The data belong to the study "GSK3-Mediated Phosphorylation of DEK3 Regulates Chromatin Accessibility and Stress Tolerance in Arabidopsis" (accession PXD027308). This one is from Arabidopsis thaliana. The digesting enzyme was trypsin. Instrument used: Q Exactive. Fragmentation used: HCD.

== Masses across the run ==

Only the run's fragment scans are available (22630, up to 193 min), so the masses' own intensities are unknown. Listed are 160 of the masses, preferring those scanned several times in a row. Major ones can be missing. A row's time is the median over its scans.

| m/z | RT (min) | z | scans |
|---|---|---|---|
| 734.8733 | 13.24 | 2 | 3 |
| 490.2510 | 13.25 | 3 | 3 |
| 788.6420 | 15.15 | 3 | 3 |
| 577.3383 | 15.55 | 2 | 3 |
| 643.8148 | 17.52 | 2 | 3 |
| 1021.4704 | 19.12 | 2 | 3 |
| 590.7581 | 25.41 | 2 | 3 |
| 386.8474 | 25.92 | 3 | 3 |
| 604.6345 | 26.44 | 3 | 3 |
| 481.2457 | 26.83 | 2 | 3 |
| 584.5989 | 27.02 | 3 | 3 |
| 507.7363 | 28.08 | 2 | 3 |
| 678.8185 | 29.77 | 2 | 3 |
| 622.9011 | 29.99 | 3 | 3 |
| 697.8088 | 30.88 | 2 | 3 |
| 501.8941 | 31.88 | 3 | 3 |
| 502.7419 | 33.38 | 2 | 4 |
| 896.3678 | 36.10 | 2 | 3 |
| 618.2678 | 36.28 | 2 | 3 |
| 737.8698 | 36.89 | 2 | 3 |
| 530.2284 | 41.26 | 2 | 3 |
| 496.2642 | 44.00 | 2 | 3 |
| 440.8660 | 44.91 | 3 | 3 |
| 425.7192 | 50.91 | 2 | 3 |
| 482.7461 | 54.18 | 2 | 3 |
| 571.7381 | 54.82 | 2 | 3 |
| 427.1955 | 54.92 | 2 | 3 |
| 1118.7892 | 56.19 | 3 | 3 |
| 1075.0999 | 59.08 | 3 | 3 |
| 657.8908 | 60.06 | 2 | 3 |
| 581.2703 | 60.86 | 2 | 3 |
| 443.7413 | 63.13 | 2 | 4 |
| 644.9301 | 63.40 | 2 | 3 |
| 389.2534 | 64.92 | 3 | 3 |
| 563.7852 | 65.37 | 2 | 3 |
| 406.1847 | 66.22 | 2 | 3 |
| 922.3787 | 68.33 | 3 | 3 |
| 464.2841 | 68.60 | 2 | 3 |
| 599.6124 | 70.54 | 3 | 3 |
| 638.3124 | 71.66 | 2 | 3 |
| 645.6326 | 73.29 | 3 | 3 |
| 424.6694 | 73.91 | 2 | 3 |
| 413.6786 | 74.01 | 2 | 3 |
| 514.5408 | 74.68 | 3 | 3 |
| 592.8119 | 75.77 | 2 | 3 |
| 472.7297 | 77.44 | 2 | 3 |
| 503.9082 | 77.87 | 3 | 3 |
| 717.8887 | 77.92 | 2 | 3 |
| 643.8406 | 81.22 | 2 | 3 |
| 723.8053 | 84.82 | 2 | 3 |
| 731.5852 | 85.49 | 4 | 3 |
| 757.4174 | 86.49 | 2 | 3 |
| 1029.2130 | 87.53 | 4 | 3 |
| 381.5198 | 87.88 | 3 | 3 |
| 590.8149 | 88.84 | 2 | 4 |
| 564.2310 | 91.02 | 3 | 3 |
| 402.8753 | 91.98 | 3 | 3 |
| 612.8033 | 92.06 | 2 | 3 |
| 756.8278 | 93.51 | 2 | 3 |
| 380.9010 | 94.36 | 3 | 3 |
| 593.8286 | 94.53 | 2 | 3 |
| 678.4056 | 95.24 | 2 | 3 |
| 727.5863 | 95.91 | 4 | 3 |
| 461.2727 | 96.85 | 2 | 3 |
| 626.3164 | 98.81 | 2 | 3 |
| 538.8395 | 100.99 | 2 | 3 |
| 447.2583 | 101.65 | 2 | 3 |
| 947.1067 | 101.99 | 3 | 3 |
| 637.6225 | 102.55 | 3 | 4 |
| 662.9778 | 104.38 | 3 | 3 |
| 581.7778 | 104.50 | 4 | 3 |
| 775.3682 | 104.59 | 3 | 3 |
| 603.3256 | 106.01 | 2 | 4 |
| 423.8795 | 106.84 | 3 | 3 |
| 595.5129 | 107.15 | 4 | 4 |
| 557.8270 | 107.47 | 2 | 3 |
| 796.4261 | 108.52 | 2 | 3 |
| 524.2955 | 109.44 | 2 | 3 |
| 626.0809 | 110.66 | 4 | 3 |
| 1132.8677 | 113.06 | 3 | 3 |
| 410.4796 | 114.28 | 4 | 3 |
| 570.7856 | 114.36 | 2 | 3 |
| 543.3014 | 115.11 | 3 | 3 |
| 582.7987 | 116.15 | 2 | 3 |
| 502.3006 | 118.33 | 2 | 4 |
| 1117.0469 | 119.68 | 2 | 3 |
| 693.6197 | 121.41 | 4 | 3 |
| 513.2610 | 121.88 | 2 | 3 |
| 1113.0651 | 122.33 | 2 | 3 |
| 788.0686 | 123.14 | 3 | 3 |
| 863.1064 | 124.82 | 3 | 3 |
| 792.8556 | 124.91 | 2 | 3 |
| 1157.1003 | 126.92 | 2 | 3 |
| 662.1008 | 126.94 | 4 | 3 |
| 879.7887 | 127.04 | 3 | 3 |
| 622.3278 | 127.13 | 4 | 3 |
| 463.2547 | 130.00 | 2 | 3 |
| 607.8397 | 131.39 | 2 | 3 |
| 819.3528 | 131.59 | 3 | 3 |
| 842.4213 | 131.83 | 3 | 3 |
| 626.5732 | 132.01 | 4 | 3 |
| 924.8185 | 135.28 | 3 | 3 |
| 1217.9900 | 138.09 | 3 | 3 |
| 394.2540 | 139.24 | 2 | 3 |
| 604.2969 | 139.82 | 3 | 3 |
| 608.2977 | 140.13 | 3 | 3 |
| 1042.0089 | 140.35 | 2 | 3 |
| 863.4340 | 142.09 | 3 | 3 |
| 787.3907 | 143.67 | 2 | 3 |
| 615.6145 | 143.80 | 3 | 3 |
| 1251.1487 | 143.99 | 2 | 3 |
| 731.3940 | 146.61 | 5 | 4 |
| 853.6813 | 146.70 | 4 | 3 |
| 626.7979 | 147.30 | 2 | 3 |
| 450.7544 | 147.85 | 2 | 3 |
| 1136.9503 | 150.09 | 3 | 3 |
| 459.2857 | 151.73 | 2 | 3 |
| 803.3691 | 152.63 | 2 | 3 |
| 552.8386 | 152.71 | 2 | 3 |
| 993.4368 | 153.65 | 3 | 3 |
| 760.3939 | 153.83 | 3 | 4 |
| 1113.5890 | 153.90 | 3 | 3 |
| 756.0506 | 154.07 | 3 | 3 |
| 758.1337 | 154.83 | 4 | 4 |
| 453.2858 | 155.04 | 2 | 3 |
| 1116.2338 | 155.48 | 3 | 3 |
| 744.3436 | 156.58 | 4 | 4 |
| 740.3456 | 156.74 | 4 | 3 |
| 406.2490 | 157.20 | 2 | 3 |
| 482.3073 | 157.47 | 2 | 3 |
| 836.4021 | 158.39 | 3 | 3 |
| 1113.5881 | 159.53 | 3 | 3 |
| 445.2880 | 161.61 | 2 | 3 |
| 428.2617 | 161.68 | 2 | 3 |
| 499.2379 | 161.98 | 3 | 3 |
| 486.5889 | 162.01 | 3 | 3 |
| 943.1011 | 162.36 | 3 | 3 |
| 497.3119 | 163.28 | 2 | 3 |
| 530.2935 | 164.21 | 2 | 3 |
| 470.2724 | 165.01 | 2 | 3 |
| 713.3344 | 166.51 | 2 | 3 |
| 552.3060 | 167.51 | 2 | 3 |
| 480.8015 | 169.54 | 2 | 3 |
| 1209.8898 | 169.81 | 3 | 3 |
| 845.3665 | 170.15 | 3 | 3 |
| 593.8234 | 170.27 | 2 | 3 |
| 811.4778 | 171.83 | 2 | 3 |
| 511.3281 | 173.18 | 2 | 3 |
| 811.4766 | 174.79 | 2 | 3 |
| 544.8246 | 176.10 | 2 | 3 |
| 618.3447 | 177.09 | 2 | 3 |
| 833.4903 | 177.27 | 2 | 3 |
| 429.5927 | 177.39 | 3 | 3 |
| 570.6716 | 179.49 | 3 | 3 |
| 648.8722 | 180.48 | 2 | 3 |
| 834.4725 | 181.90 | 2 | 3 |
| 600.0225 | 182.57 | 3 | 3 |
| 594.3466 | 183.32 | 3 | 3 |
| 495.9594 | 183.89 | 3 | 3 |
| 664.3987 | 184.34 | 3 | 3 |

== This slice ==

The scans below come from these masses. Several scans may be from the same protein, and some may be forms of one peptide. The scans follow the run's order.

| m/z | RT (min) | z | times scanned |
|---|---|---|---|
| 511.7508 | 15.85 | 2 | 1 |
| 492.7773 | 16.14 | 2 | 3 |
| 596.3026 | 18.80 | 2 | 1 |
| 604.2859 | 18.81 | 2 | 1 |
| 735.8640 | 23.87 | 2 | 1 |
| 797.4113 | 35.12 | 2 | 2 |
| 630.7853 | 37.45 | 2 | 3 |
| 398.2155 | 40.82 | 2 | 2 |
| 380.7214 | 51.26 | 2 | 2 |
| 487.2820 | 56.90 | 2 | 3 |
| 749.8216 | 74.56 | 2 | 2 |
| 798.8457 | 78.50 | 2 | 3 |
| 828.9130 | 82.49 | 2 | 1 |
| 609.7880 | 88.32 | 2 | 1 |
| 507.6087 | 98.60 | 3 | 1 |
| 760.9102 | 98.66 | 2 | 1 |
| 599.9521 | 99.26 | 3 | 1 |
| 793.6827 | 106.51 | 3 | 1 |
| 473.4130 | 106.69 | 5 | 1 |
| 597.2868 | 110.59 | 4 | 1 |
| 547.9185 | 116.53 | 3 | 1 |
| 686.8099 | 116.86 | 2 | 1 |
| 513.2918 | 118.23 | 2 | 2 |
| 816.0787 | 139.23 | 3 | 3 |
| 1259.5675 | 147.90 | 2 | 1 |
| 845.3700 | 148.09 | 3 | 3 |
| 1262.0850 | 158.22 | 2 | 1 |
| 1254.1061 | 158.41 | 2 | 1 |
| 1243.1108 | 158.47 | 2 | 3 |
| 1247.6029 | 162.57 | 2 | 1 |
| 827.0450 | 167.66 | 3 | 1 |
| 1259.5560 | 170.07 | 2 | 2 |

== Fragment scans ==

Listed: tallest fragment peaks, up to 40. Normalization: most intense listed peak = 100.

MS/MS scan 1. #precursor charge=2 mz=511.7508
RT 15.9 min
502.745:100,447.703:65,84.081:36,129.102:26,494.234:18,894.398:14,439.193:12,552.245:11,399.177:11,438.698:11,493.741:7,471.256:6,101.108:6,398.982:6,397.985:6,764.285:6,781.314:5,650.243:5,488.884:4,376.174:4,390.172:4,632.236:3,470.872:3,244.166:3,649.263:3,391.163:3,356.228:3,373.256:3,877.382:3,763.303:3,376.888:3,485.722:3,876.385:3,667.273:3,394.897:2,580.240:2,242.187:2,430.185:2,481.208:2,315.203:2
Interpretation: no peptide assigned

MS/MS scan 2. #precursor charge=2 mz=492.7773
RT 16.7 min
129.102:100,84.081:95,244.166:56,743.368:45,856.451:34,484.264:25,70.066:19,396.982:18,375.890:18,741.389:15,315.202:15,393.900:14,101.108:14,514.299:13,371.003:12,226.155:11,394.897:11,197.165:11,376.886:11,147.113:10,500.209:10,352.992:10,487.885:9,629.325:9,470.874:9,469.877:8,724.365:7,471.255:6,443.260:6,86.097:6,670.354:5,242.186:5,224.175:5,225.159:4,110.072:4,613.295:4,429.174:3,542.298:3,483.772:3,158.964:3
Interpretation: KLNDAQAPK
Certainty: secure, 99%
Alternative assignments: none
Fragment ions: 147.113 (y1+ +K) | 244.166 (y2+ +P) | 315.202 (y3+ +A) | 443.260 (y4+ +Q) | 514.299 (y5+ +A) | 629.325 (y6+ +D) | 743.368 (y7+ +N) | 856.451 (y8+ +L) | 242.186 (b2+ +KL) | 471.255 (b4+ +ND) | 542.298 (b5+ +A) | 670.354 (b6+ +Q) | 741.389 (b7+ +A) | 129.102 (y1-H2O+) | 226.155 (y2-H2O+) | 224.175 (b2-H2O+) | 225.159 (b2-NH3+) | 724.365 (b7-NH3+) | 101.108 (a1+) | 483.772 (parent-H2O++) | 484.264 (parent-NH3++) | 429.174 (internal-NDAQ) | 70.066 (immonium P) | 84.081 (immonium K-NH3) | 86.097 (immonium L/I)

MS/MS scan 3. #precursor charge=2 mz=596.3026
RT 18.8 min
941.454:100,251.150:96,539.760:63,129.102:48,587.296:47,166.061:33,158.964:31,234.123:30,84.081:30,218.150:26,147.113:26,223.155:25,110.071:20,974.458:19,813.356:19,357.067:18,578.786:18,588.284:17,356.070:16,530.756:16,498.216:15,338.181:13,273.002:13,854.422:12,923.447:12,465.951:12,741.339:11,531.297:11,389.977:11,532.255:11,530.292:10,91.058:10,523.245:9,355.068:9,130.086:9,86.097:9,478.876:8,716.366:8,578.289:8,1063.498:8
Interpretation: LHSIKDEEAK and a sodium ion in place of a proton (+21.982 Da), position not fixed by the fragments
Certainty: probable, 90%
Alternative assignments: none
Fragment ions: 147.113 (y1+ +K) | 218.150 (y2+ +A) | 498.216 (y4+ +EE[Cation:Na]) | 741.339 (y6+ +KD) | 854.422 (y7+ +I) | 941.454 (y8+ +S) | 539.760 (y9++ +H) | 251.150 (b2+ +LH) | 338.181 (b3+ +S) | 974.458 (b8+) | 523.245 (b9++ +A) | 129.102 (y1-H2O+) | 130.086 (y1-NH3+) | 923.447 (y8-H2O+) | 530.756 (y9-H2O++) | 223.155 (a2+) | 587.296 (parent-H2O++) | 84.081 (immonium K-NH3) | 86.097 (immonium L/I) | 110.071 (immonium H)

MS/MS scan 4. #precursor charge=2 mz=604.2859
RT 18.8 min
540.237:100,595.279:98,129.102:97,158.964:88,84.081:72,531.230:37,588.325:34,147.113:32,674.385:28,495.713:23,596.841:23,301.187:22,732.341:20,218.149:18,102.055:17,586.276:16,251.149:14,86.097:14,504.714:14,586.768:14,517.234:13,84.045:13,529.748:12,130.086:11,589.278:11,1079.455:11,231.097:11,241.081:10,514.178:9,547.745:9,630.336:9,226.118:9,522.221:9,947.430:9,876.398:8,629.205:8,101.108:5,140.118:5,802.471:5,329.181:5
Against scan 3, the neutral mass is about 15.97 Da heavier. Shared peaks include that scan's b2+, y1+ and y2+. Moved by the same mass, divided by the ion's charge: that scan's b9++ to 531.230, y9++ to 547.745.
Interpretation: LHSIKDEEAK with a calcium ion in place of two protons (+37.947 Da); the site is not settled
Certainty: probable, 90%
Alternative assignments: none
Fragment ions: 147.113 (y1+ +K) | 218.149 (y2+ +A) | 629.205 (y5+ +D[Cation:Ca]EE) | 547.745 (y9++) | 251.149 (b2+ +LH) | 732.341 (b6+) | 495.713 (b8++ +EE) | 531.230 (b9++ +A) | 129.102 (y1-H2O+) | 130.086 (y1-NH3+) | 329.181 (y3-H2O+) | 522.221 (b9-H2O++) | 595.279 (parent-H2O++) | 84.045 (immonium E-H2O) | 84.081 (immonium K-NH3) | 86.097 (immonium L/I) | 101.108 (immonium K) | 102.055 (immonium E)

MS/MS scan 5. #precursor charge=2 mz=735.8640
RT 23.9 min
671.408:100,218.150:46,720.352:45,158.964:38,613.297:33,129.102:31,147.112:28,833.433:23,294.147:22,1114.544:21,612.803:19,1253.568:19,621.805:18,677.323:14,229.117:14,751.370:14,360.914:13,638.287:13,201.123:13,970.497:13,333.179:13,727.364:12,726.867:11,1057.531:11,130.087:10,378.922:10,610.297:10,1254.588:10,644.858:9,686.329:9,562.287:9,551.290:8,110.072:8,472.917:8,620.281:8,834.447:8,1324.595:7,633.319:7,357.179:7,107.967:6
Interpretation: VEQGSHISATQDAK
Certainty: secure, 99%
Alternative assignments: none
Fragment ions: 147.112 (y1+ +K) | 218.150 (y2+ +A) | 333.179 (y3+ +D) | 562.287 (y5+ +TQ) | 633.319 (y6+ +A) | 720.352 (y7+ +S) | 833.433 (y8+ +I) | 970.497 (y9+ +H) | 1057.531 (y10+ +S) | 1114.544 (y11+ +G) | 621.805 (y12++ +Q) | 686.329 (y13++ +E) | 229.117 (b2+ +VE) | 357.179 (b3+ +Q) | 638.287 (b6+ +GSH) | 751.370 (b7+ +I) | 1253.568 (b12+) | 1324.595 (b13+ +A) | 129.102 (y1-H2O+) | 130.087 (y1-NH3+) | 612.803 (y12-H2O++) | 613.297 (y12-NH3++) | 677.323 (y13-H2O++) | 620.281 (b6-H2O+) | 201.123 (a2+) | 610.297 (a6+) | 110.072 (immonium H)

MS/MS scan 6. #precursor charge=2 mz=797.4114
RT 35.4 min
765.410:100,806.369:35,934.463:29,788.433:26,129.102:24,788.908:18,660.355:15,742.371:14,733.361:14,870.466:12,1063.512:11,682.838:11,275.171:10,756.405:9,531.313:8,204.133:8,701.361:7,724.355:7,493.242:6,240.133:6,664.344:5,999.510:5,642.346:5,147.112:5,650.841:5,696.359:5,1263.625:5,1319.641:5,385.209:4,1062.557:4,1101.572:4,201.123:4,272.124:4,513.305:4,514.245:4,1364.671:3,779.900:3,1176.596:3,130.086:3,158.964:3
Interpretation: none found

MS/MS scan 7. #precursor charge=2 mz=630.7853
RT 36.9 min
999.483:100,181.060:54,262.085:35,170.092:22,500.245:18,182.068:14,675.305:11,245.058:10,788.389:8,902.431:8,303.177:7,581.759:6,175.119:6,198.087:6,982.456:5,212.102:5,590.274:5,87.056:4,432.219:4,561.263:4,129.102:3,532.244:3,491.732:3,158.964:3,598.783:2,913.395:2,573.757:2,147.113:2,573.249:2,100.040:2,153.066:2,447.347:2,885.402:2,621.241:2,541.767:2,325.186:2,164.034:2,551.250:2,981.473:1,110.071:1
Interpretation: NM[Oxidation]PNLNEEQR
Certainty: secure, 99%
Alternative assignments: none
Fragment ions: 175.119 (y1+ +R) | 303.177 (y2+ +Q) | 432.219 (y3+ +E) | 561.263 (y4+ +E) | 675.305 (y5+ +N) | 788.389 (y6+ +L) | 902.431 (y7+ +N) | 999.483 (y8+ +P) | 500.245 (y8++) | 573.757 (y9++ +M[Oxidation]) | 262.085 (b2+ +NM[Oxidation]) | 885.402 (y7-NH3+) | 981.473 (y8-H2O+) | 982.456 (y8-NH3+) | 491.732 (y8-NH3++) | 541.767 (y9-CH4SO++) | 198.087 (b2-CH4SO+) | 245.058 (b2-NH3+) | 87.056 (a1+) | 598.783 (parent-CH4SO++) | 212.102 (internal-PN) | 325.186 (internal-PNL)

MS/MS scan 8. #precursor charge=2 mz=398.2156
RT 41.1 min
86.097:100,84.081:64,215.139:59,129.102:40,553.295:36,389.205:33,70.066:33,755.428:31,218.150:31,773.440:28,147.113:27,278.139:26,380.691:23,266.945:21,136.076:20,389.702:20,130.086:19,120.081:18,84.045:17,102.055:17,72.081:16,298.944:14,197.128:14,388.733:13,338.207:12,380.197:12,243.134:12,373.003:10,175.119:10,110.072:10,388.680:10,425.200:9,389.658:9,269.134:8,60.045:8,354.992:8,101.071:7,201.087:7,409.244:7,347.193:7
Interpretation: EILAEAK, carrying a sodium ion in place of a proton (+21.982 Da) at an undetermined site
Certainty: probable, 90%
Alternative assignments: none
Fragment ions: 147.113 (y1+ +K) | 218.150 (y2+ +A) | 553.295 (y5+ +LAE[Cation:Na]) | 243.134 (b2+ +EI) | 129.102 (y1-H2O+) | 130.086 (y1-NH3+) | 338.207 (b3-H2O+) | 409.244 (b4-H2O+) | 102.055 (a1+) | 215.139 (a2+) | 389.205 (parent-H2O++) | 389.702 (parent-NH3++) | 84.045 (immonium E-H2O) | 84.081 (immonium K-NH3) | 86.097 (immonium L/I)

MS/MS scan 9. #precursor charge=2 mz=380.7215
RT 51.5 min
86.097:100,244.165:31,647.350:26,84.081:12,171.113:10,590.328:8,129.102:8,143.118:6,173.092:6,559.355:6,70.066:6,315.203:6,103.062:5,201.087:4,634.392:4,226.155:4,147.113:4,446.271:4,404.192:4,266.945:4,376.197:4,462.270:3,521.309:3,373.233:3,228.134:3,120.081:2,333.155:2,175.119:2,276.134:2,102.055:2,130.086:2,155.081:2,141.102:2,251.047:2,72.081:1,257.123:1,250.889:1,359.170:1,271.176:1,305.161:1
Interpretation: LGGAFAPK
Certainty: secure, 99%
Alternative assignments: none
Fragment ions: 147.113 (y1+ +K) | 244.165 (y2+ +P) | 315.203 (y3+ +A) | 462.270 (y4+ +F) | 590.328 (y6+ +GA) | 647.350 (y7+ +G) | 171.113 (b2+ +LG) | 228.134 (b3+ +G) | 129.102 (y1-H2O+) | 130.086 (y1-NH3+) | 226.155 (y2-H2O+) | 143.118 (a2+) | 276.134 (internal-GAF) | 333.155 (internal-GGAF) | 70.066 (immonium P) | 84.081 (immonium K-NH3) | 86.097 (immonium L/I) | 120.081 (immonium F)

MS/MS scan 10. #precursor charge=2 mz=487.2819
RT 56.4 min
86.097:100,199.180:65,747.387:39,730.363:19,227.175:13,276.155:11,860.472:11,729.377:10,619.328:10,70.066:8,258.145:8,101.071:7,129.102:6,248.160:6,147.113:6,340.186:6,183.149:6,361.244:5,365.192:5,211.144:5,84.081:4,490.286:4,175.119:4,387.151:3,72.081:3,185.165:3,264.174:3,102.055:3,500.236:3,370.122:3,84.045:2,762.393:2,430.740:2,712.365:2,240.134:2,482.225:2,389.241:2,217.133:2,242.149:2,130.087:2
Interpretation: LLQETIEK
Certainty: secure, 99%
Alternative assignments: none
Fragment ions: 147.113 (y1+ +K) | 276.155 (y2+ +E) | 389.241 (y3+ +I) | 490.286 (y4+ +T) | 619.328 (y5+ +E) | 747.387 (y6+ +Q) | 860.472 (y7+ +L) | 430.740 (y7++) | 227.175 (b2+ +LL) | 129.102 (y1-H2O+) | 130.087 (y1-NH3+) | 258.145 (y2-H2O+) | 729.377 (y6-H2O+) | 730.363 (y6-NH3+) | 365.192 (y6-H2O++) | 199.180 (a2+) | 242.149 (internal-LQ) | 84.045 (immonium E-H2O) | 84.081 (immonium K-NH3) | 86.097 (immonium L/I) | 101.071 (immonium Q) | 102.055 (immonium E)

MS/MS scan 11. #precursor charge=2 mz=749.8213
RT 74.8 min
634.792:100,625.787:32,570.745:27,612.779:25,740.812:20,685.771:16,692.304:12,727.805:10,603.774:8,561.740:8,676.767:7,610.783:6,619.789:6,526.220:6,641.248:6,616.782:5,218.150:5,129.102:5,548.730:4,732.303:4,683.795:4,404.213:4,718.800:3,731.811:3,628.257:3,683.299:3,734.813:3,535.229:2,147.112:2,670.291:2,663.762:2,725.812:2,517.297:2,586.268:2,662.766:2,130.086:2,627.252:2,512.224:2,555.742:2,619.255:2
Interpretation: unassigned

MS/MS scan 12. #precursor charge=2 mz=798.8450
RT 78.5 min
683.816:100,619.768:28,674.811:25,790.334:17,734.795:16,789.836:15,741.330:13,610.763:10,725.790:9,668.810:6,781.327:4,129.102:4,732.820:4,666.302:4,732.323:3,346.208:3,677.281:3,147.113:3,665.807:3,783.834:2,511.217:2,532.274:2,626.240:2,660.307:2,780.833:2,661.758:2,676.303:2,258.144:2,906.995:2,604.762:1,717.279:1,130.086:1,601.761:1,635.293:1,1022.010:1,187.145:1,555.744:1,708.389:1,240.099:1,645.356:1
Interpretation: no reliable match

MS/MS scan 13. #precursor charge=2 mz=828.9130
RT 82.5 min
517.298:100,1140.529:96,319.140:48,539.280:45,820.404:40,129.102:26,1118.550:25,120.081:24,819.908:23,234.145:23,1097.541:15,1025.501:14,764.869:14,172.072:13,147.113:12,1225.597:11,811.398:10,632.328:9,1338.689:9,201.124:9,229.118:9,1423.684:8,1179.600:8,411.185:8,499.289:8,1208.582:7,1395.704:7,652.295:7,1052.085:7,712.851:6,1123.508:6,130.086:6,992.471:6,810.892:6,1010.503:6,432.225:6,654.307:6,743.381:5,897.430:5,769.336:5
Interpretation: NGFIQSLKDDPSVSK with a sodium ion in place of a proton (+21.982 Da) (unlocalised)
Certainty: probable, 90%
Alternative assignments: none
Fragment ions: 147.113 (y1+ +K) | 234.145 (y2+ +S) | 517.298 (y5+ +PSV) | 632.328 (y6+ +D) | 769.336 (y7+ +D[Cation:Na]) | 897.430 (y8+ +K) | 1010.503 (y9+ +L) | 1097.541 (y10+ +S) | 1225.597 (y11+ +Q) | 1338.689 (y12+ +I) | 743.381 (y13++ +F) | 172.072 (b2+ +NG) | 319.140 (b3+ +F) | 432.225 (b4+ +I) | 1025.501 (b9+) | 1140.529 (b10+ +D) | 1423.684 (b13+ +PSV) | 129.102 (y1-H2O+) | 130.086 (y1-NH3+) | 499.289 (y5-H2O+) | 1208.582 (y11-NH3+) | 1123.508 (b10-NH3+) | 819.908 (parent-H2O++) | 820.404 (parent-NH3++) | 201.124 (internal-SL) | 120.081 (immonium F)

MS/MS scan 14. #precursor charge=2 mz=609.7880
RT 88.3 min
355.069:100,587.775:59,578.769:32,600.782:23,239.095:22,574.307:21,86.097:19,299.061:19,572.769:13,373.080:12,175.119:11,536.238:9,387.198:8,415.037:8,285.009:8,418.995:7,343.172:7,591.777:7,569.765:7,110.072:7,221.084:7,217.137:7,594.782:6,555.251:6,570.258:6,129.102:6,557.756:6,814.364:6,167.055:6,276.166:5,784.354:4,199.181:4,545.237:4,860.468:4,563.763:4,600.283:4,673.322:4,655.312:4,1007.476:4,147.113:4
Interpretation: ISGLIYEETR with a calcium ion in place of two protons (+37.947 Da); the site is not settled
Certainty: uncertain, 40%
Alternative assignments: none
Fragment ions: 175.119 (y1+ +R) | 276.166 (y2+ +T) | 814.364 (b7+) | 387.198 (y3-H2O+) | 600.782 (parent-H2O++) | 86.097 (immonium L/I)

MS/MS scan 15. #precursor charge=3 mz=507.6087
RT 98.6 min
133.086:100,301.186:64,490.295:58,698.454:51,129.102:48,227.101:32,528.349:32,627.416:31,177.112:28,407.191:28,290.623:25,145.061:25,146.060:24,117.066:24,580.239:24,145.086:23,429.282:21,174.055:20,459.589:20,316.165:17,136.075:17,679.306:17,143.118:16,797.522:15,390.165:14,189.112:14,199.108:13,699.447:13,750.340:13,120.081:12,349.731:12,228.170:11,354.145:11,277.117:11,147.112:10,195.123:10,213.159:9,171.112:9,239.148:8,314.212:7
Interpretation: GSPEYW[Trp->Kynurenin]VAVVKPGK
Certainty: probable, 85%
Alternative assignments: none
Fragment ions: 147.112 (y1+ +K) | 301.186 (y3+ +PG) | 429.282 (y4+ +K) | 528.349 (y5+ +V) | 627.416 (y6+ +V) | 314.212 (y6++) | 698.454 (y7+ +A) | 349.731 (y7++) | 797.522 (y8+ +V) | 459.589 (y12+++) | 145.061 (b2+ +GS) | 129.102 (y1-H2O+) | 117.066 (a2+) | 390.165 (internal-PEY) | 580.239 (internal-PEYW[Trp->Kynurenin]) | 679.306 (internal-PEYW[Trp->Kynurenin]V) | 750.340 (internal-PEYW[Trp->Kynurenin]VA) | 136.075 (immonium Y)

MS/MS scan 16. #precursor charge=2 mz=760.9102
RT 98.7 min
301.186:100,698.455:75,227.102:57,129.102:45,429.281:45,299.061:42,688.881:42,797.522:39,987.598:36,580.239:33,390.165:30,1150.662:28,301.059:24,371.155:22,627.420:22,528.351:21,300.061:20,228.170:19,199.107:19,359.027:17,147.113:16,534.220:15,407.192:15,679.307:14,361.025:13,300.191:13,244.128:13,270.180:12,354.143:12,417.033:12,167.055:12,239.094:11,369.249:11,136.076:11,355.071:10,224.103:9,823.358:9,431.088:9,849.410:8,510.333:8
The same neutral mass as scan 15, in a different charge state and at about the same time. The peaks in common include that scan's y1+, y3+, y4+, y5+, y6+, y7+ and y8+.
Interpretation: GSPEYW[Trp->Kynurenin]VAVVKPGK
Certainty: probable, 90%
Alternative assignments: none
Fragment ions: 147.113 (y1+ +K) | 301.186 (y3+ +PG) | 429.281 (y4+ +K) | 528.351 (y5+ +V) | 627.420 (y6+ +V) | 698.455 (y7+ +A) | 797.522 (y8+ +V) | 987.598 (y9+ +W[Trp->Kynurenin]) | 1150.662 (y10+ +Y) | 688.881 (y12++ +PE) | 371.155 (b4+) | 534.220 (b5+ +Y) | 823.358 (b7+ +W[Trp->Kynurenin]V) | 129.102 (y1-H2O+) | 224.103 (b3-H2O+) | 199.107 (internal-PE-CO) | 227.102 (internal-PE) | 228.170 (internal-VK) | 270.180 (internal-VAV) | 354.143 (internal-YW[Trp->Kynurenin]) | 369.249 (internal-VAVV) | 390.165 (internal-PEY) | 580.239 (internal-PEYW[Trp->Kynurenin]) | 679.307 (internal-PEYW[Trp->Kynurenin]V) | 136.076 (immonium Y)

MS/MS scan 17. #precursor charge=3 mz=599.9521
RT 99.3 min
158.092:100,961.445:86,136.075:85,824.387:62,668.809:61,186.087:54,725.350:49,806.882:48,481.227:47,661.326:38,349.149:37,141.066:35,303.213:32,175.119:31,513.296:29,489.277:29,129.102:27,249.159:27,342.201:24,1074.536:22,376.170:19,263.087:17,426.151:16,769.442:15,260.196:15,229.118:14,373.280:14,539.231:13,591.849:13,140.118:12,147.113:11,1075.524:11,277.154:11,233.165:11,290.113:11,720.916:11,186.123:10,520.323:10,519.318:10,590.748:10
Interpretation: NAYIC[+45.9877]LIHYGDGEKR
Certainty: probable, 90%
Alternative assignments: none
Fragment ions: 175.119 (y1+ +R) | 303.213 (y2+ +K) | 489.277 (y4+ +GE) | 661.326 (y6+ +GD) | 824.387 (y7+ +Y) | 961.445 (y8+ +H) | 481.227 (y8++) | 1074.536 (y9+ +I) | 668.809 (y11++ +C[+45.9877]L) | 725.350 (y12++ +I) | 806.882 (y13++ +Y) | 186.087 (b2+ +NA) | 349.149 (b3+ +Y) | 158.092 (a2+) | 249.159 (internal-YI-CO) | 263.087 (internal-IC[+45.9877]) | 277.154 (internal-YI) | 376.170 (internal-IC[+45.9877]L) | 426.151 (internal-YIC[+45.9877]) | 539.231 (internal-YIC[+45.9877]L) | 136.075 (immonium Y)

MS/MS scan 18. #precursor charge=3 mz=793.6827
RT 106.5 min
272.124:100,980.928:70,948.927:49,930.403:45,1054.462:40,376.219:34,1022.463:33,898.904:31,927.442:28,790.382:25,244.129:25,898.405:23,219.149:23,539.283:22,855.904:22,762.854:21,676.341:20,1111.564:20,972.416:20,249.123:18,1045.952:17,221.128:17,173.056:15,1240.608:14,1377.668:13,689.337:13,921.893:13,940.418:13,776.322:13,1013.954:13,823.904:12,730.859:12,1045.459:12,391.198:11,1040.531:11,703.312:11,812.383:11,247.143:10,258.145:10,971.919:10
Interpretation: GDVFTC[+45.9877]SVM[+15.9949]HEALHNHYTQK
Certainty: probable, 90%
Alternative assignments: none
Fragment ions: 376.219 (y3+ +TQK) | 539.283 (y4+ +Y) | 676.341 (y5+ +H) | 790.382 (y6+ +N) | 927.442 (y7+ +H) | 1040.531 (y8+ +L) | 1111.564 (y9+ +A) | 1240.608 (y10+ +E) | 1377.668 (y11+ +H) | 689.337 (y11++) | 762.854 (y12++ +M[+15.9949]) | 812.383 (y13++ +V) | 855.904 (y14++ +S) | 930.403 (y15++ +C[+45.9877]) | 980.928 (y16++ +T) | 1054.462 (y17++ +F) | 703.312 (y17+++) | 173.056 (b2+ +GD) | 272.124 (b3+ +V) | 258.145 (y2-NH3+) | 730.859 (y12-CH4SO++) | 823.904 (y14-CH4SO++) | 898.405 (y15-CH4SO++) | 921.893 (y15-NH3++) | 948.927 (y16-CH4SO++) | 971.919 (y16-H2O++) | 972.416 (y16-NH3++) | 1022.463 (y17-CH4SO++) | 1045.459 (y17-H2O++) | 1045.952 (y17-NH3++) | 244.129 (a3+) | 219.149 (internal-VF-CO) | 221.128 (internal-FT-CO) | 247.143 (internal-VF) | 249.123 (internal-FT) | 898.904 (y15-CH4SO++ iso1)

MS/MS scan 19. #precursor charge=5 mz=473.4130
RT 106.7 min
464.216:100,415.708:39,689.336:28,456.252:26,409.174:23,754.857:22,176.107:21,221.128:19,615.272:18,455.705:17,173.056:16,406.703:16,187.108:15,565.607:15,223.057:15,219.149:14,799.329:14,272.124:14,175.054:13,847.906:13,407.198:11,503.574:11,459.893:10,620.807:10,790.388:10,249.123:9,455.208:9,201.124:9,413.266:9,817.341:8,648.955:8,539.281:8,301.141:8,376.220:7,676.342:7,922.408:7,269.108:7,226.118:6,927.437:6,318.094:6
Compared with scan 18, this peptide measures about 16.00 Da lighter. Recurring here: that scan's b2+, b3+, y3+, y4+, y5+, y6+, y7+ and y11++. Moved by the same mass, divided by the ion's charge: that scan's y12++ to 754.857, y14++ to 847.906, y15++ to 922.408.
Interpretation: GDVFTC[+45.9877]SVMHEALHNHYTQK
Certainty: probable, 90%
Alternative assignments: none
Fragment ions: 376.220 (y3+ +TQK) | 539.281 (y4+ +Y) | 676.342 (y5+ +H) | 226.118 (y5+++) | 790.388 (y6+ +N) | 927.437 (y7+ +H) | 620.807 (y10++ +EAL) | 689.336 (y11++ +H) | 459.893 (y11+++) | 754.857 (y12++ +M) | 503.574 (y12+++) | 847.906 (y14++ +SV) | 565.607 (y14+++) | 922.408 (y15++ +C[+45.9877]) | 615.272 (y15+++) | 648.955 (y16+++ +T) | 173.056 (b2+ +GD) | 272.124 (b3+ +V) | 187.108 (internal-SV) | 221.128 (internal-FT-CO) | 249.123 (internal-FT) | 269.108 (internal-MH) | 455.208 (internal-SVMH)

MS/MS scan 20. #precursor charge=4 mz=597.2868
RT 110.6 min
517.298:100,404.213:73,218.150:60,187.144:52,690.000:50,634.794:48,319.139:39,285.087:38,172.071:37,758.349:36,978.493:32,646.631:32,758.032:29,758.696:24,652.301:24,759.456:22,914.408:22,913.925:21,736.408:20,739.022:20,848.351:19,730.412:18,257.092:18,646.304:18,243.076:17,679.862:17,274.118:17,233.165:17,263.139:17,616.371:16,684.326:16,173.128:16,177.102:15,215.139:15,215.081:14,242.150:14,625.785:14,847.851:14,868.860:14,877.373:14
Interpretation: NGFIQSLKDDPSQSTNVLGEAK, carrying a potassium ion in place of a proton (+37.956 Da) at an undetermined site
Certainty: uncertain, 40%
Alternative assignments: none
Fragment ions: 218.150 (y2+ +AK) | 404.213 (y4+ +GE) | 517.298 (y5+ +L) | 616.371 (y6+ +V) | 730.412 (y7+ +N) | 913.925 (y17++) | 652.301 (y18+++ +Q) | 690.000 (y19+++ +I) | 739.022 (y20+++ +F) | 758.032 (y21+++ +G) | 172.071 (b2+ +NG) | 319.139 (b3+ +F) | 877.373 (b16-NH3++) | 242.150 (internal-IQ)

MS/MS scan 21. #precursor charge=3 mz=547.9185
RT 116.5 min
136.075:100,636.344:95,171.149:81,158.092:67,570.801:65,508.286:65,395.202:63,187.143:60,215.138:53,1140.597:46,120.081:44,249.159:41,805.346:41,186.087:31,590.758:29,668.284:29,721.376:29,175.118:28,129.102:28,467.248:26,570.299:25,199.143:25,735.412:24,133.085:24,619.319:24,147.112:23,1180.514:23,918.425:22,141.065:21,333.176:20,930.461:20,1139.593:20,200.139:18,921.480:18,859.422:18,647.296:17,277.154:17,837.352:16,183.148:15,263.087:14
Relative to scan 17, the neutral mass is about 156.10 Da lighter. The peaks in common include scan 17's b2+. Shifted by that mass: scan 17's y2+ to 147.112 (y1+ here), y4+ to 333.176 (y3+ here), y7+ to 668.284 (y6+ here), y8+ to 805.346 (y7+ here), y9+ to 918.425 (y8+ here).
Interpretation: NAYIC[+45.9877]LIHYGDGEK
Certainty: probable, 90%
Alternative assignments: none
Fragment ions: 147.112 (y1+ +K) | 333.176 (y3+ +GE) | 668.284 (y6+ +YGD) | 805.346 (y7+ +H) | 918.425 (y8+ +I) | 1180.514 (y10+ +C[+45.9877]L) | 590.758 (y10++) | 647.296 (y11++ +I) | 186.087 (b2+ +NA) | 129.102 (y1-H2O+) | 158.092 (a2+) | 136.075 (immonium Y)

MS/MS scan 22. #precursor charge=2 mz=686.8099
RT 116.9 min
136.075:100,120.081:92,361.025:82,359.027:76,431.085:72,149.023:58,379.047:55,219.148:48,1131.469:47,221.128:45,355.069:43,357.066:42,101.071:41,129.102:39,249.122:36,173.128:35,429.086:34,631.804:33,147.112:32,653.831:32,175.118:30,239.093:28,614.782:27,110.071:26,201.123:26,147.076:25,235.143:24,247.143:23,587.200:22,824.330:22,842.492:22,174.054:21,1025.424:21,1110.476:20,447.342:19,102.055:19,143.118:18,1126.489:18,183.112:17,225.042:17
Interpretation: unassigned

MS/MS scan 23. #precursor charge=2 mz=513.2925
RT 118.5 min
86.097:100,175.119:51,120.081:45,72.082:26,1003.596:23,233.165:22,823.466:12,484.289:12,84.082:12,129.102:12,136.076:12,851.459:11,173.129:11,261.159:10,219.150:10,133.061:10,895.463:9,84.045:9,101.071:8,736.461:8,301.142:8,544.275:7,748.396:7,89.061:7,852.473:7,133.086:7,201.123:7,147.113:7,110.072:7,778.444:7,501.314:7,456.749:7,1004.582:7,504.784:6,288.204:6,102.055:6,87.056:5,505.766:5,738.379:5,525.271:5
Interpretation: IFLENVIR, carrying a sodium ion in place of a proton (+21.982 Da) at an undetermined site
Certainty: probable, 90%
Alternative assignments: none
Fragment ions: 175.119 (y1+ +R) | 288.204 (y2+ +I) | 501.314 (y4+ +NV) | 456.749 (y7++ +FLE[Cation:Na]) | 261.159 (b2+ +IF) | 525.271 (b4+ +LE[Cation:Na]) | 738.379 (b6+ +NV) | 851.459 (b7+ +I) | 484.289 (y4-NH3+) | 748.396 (y6-NH3+) | 895.463 (y7-NH3+) | 233.165 (a2+) | 823.466 (a7+) | 72.082 (immonium V) | 86.097 (immonium L/I) | 87.056 (immonium N) | 120.081 (immonium F)

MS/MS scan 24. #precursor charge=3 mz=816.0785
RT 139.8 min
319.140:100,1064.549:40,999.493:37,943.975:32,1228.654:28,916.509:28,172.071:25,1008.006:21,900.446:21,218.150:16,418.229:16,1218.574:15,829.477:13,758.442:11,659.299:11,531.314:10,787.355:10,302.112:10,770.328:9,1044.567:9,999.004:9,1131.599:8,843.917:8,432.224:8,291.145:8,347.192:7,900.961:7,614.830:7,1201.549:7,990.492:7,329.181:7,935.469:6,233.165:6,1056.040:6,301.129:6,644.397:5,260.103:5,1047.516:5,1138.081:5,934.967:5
Interpretation: NGFIQSLK[Succinyl]DDPSQSANLLAEAK
Certainty: secure, 99%
Alternative assignments: none
Fragment ions: 218.150 (y2+ +AK) | 347.192 (y3+ +E) | 418.229 (y4+ +A) | 531.314 (y5+ +L) | 644.397 (y6+ +L) | 758.442 (y7+ +N) | 829.477 (y8+ +A) | 916.509 (y9+ +S) | 1044.567 (y10+ +Q) | 1131.599 (y11+ +S) | 1228.654 (y12+ +P) | 614.830 (y12++) | 843.917 (y15++ +K[Succinyl]DD) | 900.446 (y16++ +L) | 943.975 (y17++ +S) | 1008.006 (y18++ +Q) | 1064.549 (y19++ +I) | 1138.081 (y20++ +F) | 172.071 (b2+ +NG) | 319.140 (b3+ +F) | 432.224 (b4+ +I) | 329.181 (y3-H2O+) | 934.967 (y17-H2O++) | 999.493 (y18-NH3++) | 301.129 (b3-H2O+) | 302.112 (b3-NH3+) | 291.145 (a3+) | 935.469 (y17-H2O++ iso1)

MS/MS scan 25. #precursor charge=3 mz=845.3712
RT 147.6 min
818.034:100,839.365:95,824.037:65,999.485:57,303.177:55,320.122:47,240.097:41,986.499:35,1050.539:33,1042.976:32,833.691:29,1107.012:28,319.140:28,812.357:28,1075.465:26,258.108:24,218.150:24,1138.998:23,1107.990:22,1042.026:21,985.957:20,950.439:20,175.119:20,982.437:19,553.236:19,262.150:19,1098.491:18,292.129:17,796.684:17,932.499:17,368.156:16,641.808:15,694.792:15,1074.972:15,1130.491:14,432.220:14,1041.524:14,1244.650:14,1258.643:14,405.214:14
Interpretation: EQQNAFYEILNM[Oxidation]PNLNEEQR + a potassium ion in place of a proton (+37.956 Da) (site open)
Certainty: uncertain, 40%
Alternative assignments: none
Fragment ions: 175.119 (y1+ +R) | 303.177 (y2+ +Q) | 432.220 (y3+ +E) | 999.485 (y8+) | 982.437 (y15++) | 1074.972 (y17++ +NA) | 1138.998 (y18++ +Q) | 258.108 (b2+ +EQ) | 950.439 (y15-CH4SO++) | 1042.976 (y17-CH4SO++) | 1130.491 (y18-NH3++) | 240.097 (b2-H2O+) | 368.156 (b3-H2O+) | 553.236 (b5-H2O+) | 824.037 (parent-CH4SO+++) | 839.365 (parent-H2O+++) | 1075.465 (y17++ iso1)

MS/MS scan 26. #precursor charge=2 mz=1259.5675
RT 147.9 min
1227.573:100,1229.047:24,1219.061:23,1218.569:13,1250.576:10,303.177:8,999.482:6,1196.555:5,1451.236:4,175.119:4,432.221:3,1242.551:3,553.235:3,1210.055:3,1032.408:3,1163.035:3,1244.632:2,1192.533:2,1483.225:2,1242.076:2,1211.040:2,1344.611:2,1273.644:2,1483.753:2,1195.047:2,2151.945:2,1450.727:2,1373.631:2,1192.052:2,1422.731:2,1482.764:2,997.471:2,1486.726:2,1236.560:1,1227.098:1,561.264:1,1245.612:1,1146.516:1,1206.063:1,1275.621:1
Interpretation: EQQNAFYEILNM[Oxidation]PNLNEEQR and a sodium ion in place of a proton (+21.982 Da), position not fixed by the fragments
Certainty: uncertain, 40%
Alternative assignments: none
Fragment ions: 175.119 (y1+ +R) | 303.177 (y2+ +Q) | 432.221 (y3+ +E) | 561.264 (y4+ +E) | 999.482 (y8+) | 1146.516 (y9+ +M[Oxidation]) | 1373.631 (y11+ +LN) | 1486.726 (y12+ +I) | 1195.047 (y19++) | 1032.408 (b8+) | 1196.555 (y10-CH4SO+) | 1242.551 (y10-H2O+) | 1422.731 (y12-CH4SO+) | 553.235 (b5-H2O+) | 2151.945 (b18-CH4SO+) | 1227.573 (parent-CH4SO++) | 1250.576 (parent-H2O++)

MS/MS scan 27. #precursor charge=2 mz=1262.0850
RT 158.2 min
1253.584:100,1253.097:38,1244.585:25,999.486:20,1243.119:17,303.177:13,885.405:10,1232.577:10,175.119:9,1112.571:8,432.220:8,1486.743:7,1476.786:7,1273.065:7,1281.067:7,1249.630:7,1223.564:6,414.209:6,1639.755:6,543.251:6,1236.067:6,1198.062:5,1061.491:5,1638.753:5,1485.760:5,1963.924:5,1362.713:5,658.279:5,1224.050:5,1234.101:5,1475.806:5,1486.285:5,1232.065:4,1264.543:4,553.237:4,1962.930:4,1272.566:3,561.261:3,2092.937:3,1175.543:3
Interpretation: EQQNAFYEILHLPNLNEEQR and a calcium ion in place of two protons (+37.947 Da), position not fixed by the fragments
Certainty: uncertain, 40%
Alternative assignments: none
Fragment ions: 175.119 (y1+ +R) | 303.177 (y2+ +Q) | 432.220 (y3+ +E) | 561.261 (y4+ +E) | 999.486 (y8+) | 1112.571 (y9+ +L) | 1249.630 (y10+ +H) | 1362.713 (y11+ +L) | 1475.806 (y12+ +I) | 414.209 (y3-H2O+) | 543.251 (y4-H2O+) | 658.279 (y5-NH3+) | 885.405 (y7-NH3+)

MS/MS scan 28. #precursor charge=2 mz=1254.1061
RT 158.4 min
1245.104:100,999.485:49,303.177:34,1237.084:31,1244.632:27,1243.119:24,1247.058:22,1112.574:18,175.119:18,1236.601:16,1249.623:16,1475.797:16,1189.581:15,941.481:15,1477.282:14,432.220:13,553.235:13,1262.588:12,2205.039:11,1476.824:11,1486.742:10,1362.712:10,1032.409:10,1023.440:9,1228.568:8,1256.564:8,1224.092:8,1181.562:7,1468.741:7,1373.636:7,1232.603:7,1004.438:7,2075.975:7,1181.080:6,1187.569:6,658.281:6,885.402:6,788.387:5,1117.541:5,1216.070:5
Interpretation: EQQNAFYEILHLPNLNEEQR plus a sodium ion in place of a proton (+21.982 Da), site not determined
Certainty: probable, 90%
Alternative assignments: none
Fragment ions: 175.119 (y1+ +R) | 303.177 (y2+ +Q) | 432.220 (y3+ +E) | 788.387 (y6+ +LNE) | 999.485 (y8+ +PN) | 1112.574 (y9+ +L) | 1249.623 (y10+ +H) | 1362.712 (y11+ +L) | 1475.797 (y12+ +I) | 1189.581 (y19++) | 1032.409 (b8+) | 2075.975 (b17+) | 2205.039 (b18+ +E) | 658.281 (y5-NH3+) | 885.402 (y7-NH3+) | 1232.603 (y10-NH3+) | 1181.080 (y19-NH3++) | 553.235 (b5-H2O+) | 1245.104 (parent-H2O++)

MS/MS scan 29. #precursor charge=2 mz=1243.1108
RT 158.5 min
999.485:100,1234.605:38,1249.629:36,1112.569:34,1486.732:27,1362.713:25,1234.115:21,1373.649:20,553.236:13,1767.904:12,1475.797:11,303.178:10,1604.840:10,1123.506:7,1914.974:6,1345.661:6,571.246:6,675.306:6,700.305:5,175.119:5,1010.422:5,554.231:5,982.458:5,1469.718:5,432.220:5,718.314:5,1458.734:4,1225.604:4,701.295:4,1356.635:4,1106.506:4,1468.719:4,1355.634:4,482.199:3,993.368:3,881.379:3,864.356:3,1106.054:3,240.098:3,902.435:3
Against scan 28, this peptide measures about 21.99 Da lighter. Recurring here: scan 28's y1+, y2+, y3+, y8+, y9+, y10+, y11+ and y12+. Shifted by that mass: that scan's b8+ to 1010.422.
Interpretation: EQQNAFYEILHLPNLNEEQR
Certainty: secure, 98%
Alternative assignments: none
Fragment ions: 175.119 (y1+ +R) | 303.178 (y2+ +Q) | 432.220 (y3+ +E) | 675.306 (y5+ +NE) | 902.435 (y7+ +NL) | 999.485 (y8+ +P) | 1112.569 (y9+ +L) | 1249.629 (y10+ +H) | 1362.713 (y11+ +L) | 1475.797 (y12+ +I) | 1604.840 (y13+ +E) | 1767.904 (y14+ +Y) | 1914.974 (y15+ +F) | 571.246 (b5+) | 718.314 (b6+ +F) | 881.379 (b7+ +Y) | 1010.422 (b8+ +E) | 1123.506 (b9+ +I) | 1373.649 (b11+ +LH) | 1486.732 (b12+ +L) | 982.458 (y8-NH3+) | 1106.054 (y18-NH3++) | 240.098 (b2-H2O+) | 482.199 (b4-H2O+) | 553.236 (b5-H2O+) | 700.305 (b6-H2O+) | 701.295 (b6-NH3+) | 864.356 (b7-NH3+) | 1355.634 (b11-H2O+) | 1468.719 (b12-H2O+) | 1469.718 (b12-NH3+) | 1345.661 (a11+) | 1458.734 (a12+) | 1234.115 (parent-H2O++) | 1234.605 (parent-NH3++) | 1356.635 (b11-H2O+ iso1)

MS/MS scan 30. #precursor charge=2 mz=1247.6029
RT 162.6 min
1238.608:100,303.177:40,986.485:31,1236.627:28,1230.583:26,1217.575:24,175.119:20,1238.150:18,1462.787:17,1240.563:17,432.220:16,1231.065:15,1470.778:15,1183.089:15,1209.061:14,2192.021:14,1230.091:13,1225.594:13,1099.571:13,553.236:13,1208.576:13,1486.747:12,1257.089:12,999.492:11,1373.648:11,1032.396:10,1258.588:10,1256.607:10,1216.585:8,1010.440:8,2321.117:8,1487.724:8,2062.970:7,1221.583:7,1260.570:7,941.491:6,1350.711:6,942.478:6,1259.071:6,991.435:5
Interpretation: EQQNAFYEILHLPNLTEEQR, carrying a sodium ion in place of a proton (+21.982 Da) at an undetermined site
Certainty: uncertain, 40%
Alternative assignments: none
Fragment ions: 175.119 (y1+ +R) | 303.177 (y2+ +Q) | 432.220 (y3+ +E) | 986.485 (y8+) | 1099.571 (y9+ +L) | 1236.627 (y10+ +H) | 1462.787 (y12+ +IL) | 1032.396 (b8+) | 1258.588 (b10+ +IL) | 2062.970 (b17+) | 2192.021 (b18+ +E) | 942.478 (y15-H2O++) | 1240.563 (b10-H2O+) | 1238.608 (parent-H2O++)

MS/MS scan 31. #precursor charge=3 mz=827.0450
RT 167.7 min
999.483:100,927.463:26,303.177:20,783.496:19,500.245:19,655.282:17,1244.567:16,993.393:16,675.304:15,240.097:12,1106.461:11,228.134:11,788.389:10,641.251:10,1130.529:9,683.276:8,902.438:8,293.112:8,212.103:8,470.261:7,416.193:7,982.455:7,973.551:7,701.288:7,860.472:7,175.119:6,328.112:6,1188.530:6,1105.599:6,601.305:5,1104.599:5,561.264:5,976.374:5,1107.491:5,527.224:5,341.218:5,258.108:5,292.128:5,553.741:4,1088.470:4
Compared with scan 7, this peptide measures about 1218.56 Da heavier. Recurring here: scan 7's y1+, y2+, y4+, y5+, y6+, y7+, y8+ and y8++.
Interpretation: EQQN[Ammonia-loss]AFYEILNM[Oxidation]PNLNEEQR
Certainty: uncertain, 50%
Alternative assignments: EQQ[Ammonia-loss]NAFYEILNM[Oxidation]PNLNEEQR - outside chance, 20%
The peaks do not settle the modification site.
Fragment ions (best match): 175.119 (y1+ +R) | 303.177 (y2+ +Q) | 561.264 (y4+ +EE) | 675.304 (y5+ +N) | 788.389 (y6+ +L) | 902.438 (y7+ +N) | 999.483 (y8+ +P) | 500.245 (y8++) | 258.108 (b2+ +EQ) | 701.288 (b6+) | 993.393 (b8+ +YE) | 982.455 (y8-NH3+) | 240.097 (b2-H2O+) | 683.276 (b6-H2O+) | 976.374 (b8-NH3+) | 1088.470 (b9-H2O+) | 212.103 (internal-PN) | 228.134 (internal-LN) | 293.112 (internal-YE) | 341.218 (internal-ILN) | 470.261 (internal-EILN)

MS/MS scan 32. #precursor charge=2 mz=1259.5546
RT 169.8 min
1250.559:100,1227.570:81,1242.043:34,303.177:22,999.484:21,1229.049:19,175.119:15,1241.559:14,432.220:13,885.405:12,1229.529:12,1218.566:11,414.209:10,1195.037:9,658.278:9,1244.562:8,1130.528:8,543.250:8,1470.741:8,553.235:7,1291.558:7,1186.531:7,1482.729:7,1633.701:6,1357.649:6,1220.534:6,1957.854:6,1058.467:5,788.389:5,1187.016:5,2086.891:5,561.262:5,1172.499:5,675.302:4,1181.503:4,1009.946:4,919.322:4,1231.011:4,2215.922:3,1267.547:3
Interpretation: no confident match

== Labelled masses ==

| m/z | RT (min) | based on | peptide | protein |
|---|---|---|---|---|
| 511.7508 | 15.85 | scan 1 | not assigned | - |
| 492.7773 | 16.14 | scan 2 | KLNDAQAPK | spa of Staphylococcus aureus, a contaminant |
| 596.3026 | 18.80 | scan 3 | LHSIKDEEAK + a sodium ion in place of a proton (+21.982 Da) (site open) | RPS4D (or a close relative) |
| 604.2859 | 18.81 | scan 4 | LHSIKDEEAK, carrying a calcium ion in place of two protons (+37.947 Da) at an undetermined site | RPS4D (or a close relative) |
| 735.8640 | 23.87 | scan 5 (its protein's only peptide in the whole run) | VEQGSHISATQDAK | TOP1B (rests on one peptide) |
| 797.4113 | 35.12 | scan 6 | not assigned | - |
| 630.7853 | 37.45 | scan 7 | NM[Oxidation]PNLNEEQR | spa of Staphylococcus aureus, a contaminant |
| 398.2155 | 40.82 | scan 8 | EILAEAK with a sodium ion in place of a proton (+21.982 Da) (unlocalised) | spa of Staphylococcus aureus (or a close relative), a contaminant |
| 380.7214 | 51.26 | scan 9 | LGGAFAPK | RPS4D (or a close relative) |
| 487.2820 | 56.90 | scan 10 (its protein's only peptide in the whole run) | LLQETIEK | GC5 (rests on one peptide) |
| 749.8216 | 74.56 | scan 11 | not assigned | - |
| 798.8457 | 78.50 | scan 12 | not assigned | - |
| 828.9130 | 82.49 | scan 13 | NGFIQSLKDDPSVSK plus a sodium ion in place of a proton (+21.982 Da), site not determined | spa of Staphylococcus aureus, a contaminant |
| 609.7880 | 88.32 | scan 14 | ISGLIYEETR plus a calcium ion in place of two protons (+37.947 Da), site not determined (only a guess) | At1g07660, if the peptide is right |
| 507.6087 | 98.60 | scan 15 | GSPEYW[Trp->Kynurenin]VAVVKPGK | rpl16 |
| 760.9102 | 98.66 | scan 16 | GSPEYW[Trp->Kynurenin]VAVVKPGK | rpl16 |
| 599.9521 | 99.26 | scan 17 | NAYIC[+45.9877]LIHYGDGEKR | rpl2-A |
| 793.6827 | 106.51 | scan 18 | GDVFTC[+45.9877]SVM[+15.9949]HEALHNHYTQK | - |
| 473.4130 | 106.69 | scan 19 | GDVFTC[+45.9877]SVMHEALHNHYTQK | - |
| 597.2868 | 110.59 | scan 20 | NGFIQSLKDDPSQSTNVLGEAK, carrying a potassium ion in place of a proton (+37.956 Da) at an undetermined site (only a guess) | spa of Staphylococcus aureus, a contaminant, if the peptide is right |
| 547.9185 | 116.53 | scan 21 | NAYIC[+45.9877]LIHYGDGEK | rpl2-A |
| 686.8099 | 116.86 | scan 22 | not assigned | - |
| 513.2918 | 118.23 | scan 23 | IFLENVIR with a sodium ion in place of a proton (+21.982 Da) (unlocalised) | At1g07660 |
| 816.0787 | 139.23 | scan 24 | NGFIQSLK[Succinyl]DDPSQSANLLAEAK | spa of Staphylococcus aureus, a contaminant |
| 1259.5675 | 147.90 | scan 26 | EQQNAFYEILNM[Oxidation]PNLNEEQR and a sodium ion in place of a proton (+21.982 Da), position not fixed by the fragments (only a guess) | spa of Staphylococcus aureus, a contaminant, if the peptide is right |
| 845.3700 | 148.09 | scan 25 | EQQNAFYEILNM[Oxidation]PNLNEEQR with a potassium ion in place of a proton (+37.956 Da) (unlocalised) (only a guess) | spa of Staphylococcus aureus, a contaminant, if the peptide is right |
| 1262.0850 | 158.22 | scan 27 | EQQNAFYEILHLPNLNEEQR plus a calcium ion in place of two protons (+37.947 Da), site not determined (only a guess) | spa of Staphylococcus aureus, a contaminant, if the peptide is right |
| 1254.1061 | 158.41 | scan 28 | EQQNAFYEILHLPNLNEEQR, carrying a sodium ion in place of a proton (+21.982 Da) at an undetermined site | spa of Staphylococcus aureus, a contaminant |
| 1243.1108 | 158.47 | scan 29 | EQQNAFYEILHLPNLNEEQR | spa of Staphylococcus aureus, a contaminant |
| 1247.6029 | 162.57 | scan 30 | EQQNAFYEILHLPNLTEEQR with a sodium ion in place of a proton (+21.982 Da) (unlocalised) (only a guess) | spa of Staphylococcus aureus, a contaminant, if the peptide is right |
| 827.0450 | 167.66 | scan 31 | EQQN[Ammonia-loss]AFYEILNM[Oxidation]PNLNEEQR (uncertain) | spa of Staphylococcus aureus, a contaminant, if the peptide is right |
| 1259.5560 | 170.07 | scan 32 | not assigned | - |

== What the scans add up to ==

- Scans 2, 7, 8, 13, 24, 28 and 29: 6 peptides of Immunoglobulin G-binding protein A (spa, P38507, Staphylococcus aureus), a common contaminant. These scans cover residues 113-122, 181-202, 219-238, 261-269 and 297-318 of its 508 residues. 1 of the peptides could also come from a close relative. Scans 20, 25, 26, 27, 30 and 31 may belong here too.
- Scans 3, 4 and 9: 2 peptides of Small ribosomal subunit protein eS4x (RPS4D, Q8VYK6). These scans cover residues 23-30 and 111-120 of its 262 residues. Each could also come from a close relative.
- Scans 17 and 21: 2 peptides of Large ribosomal subunit protein uL2cz/uL2cy (rpl2-A, P56791). These scans cover residues 86-100 of its 274 residues.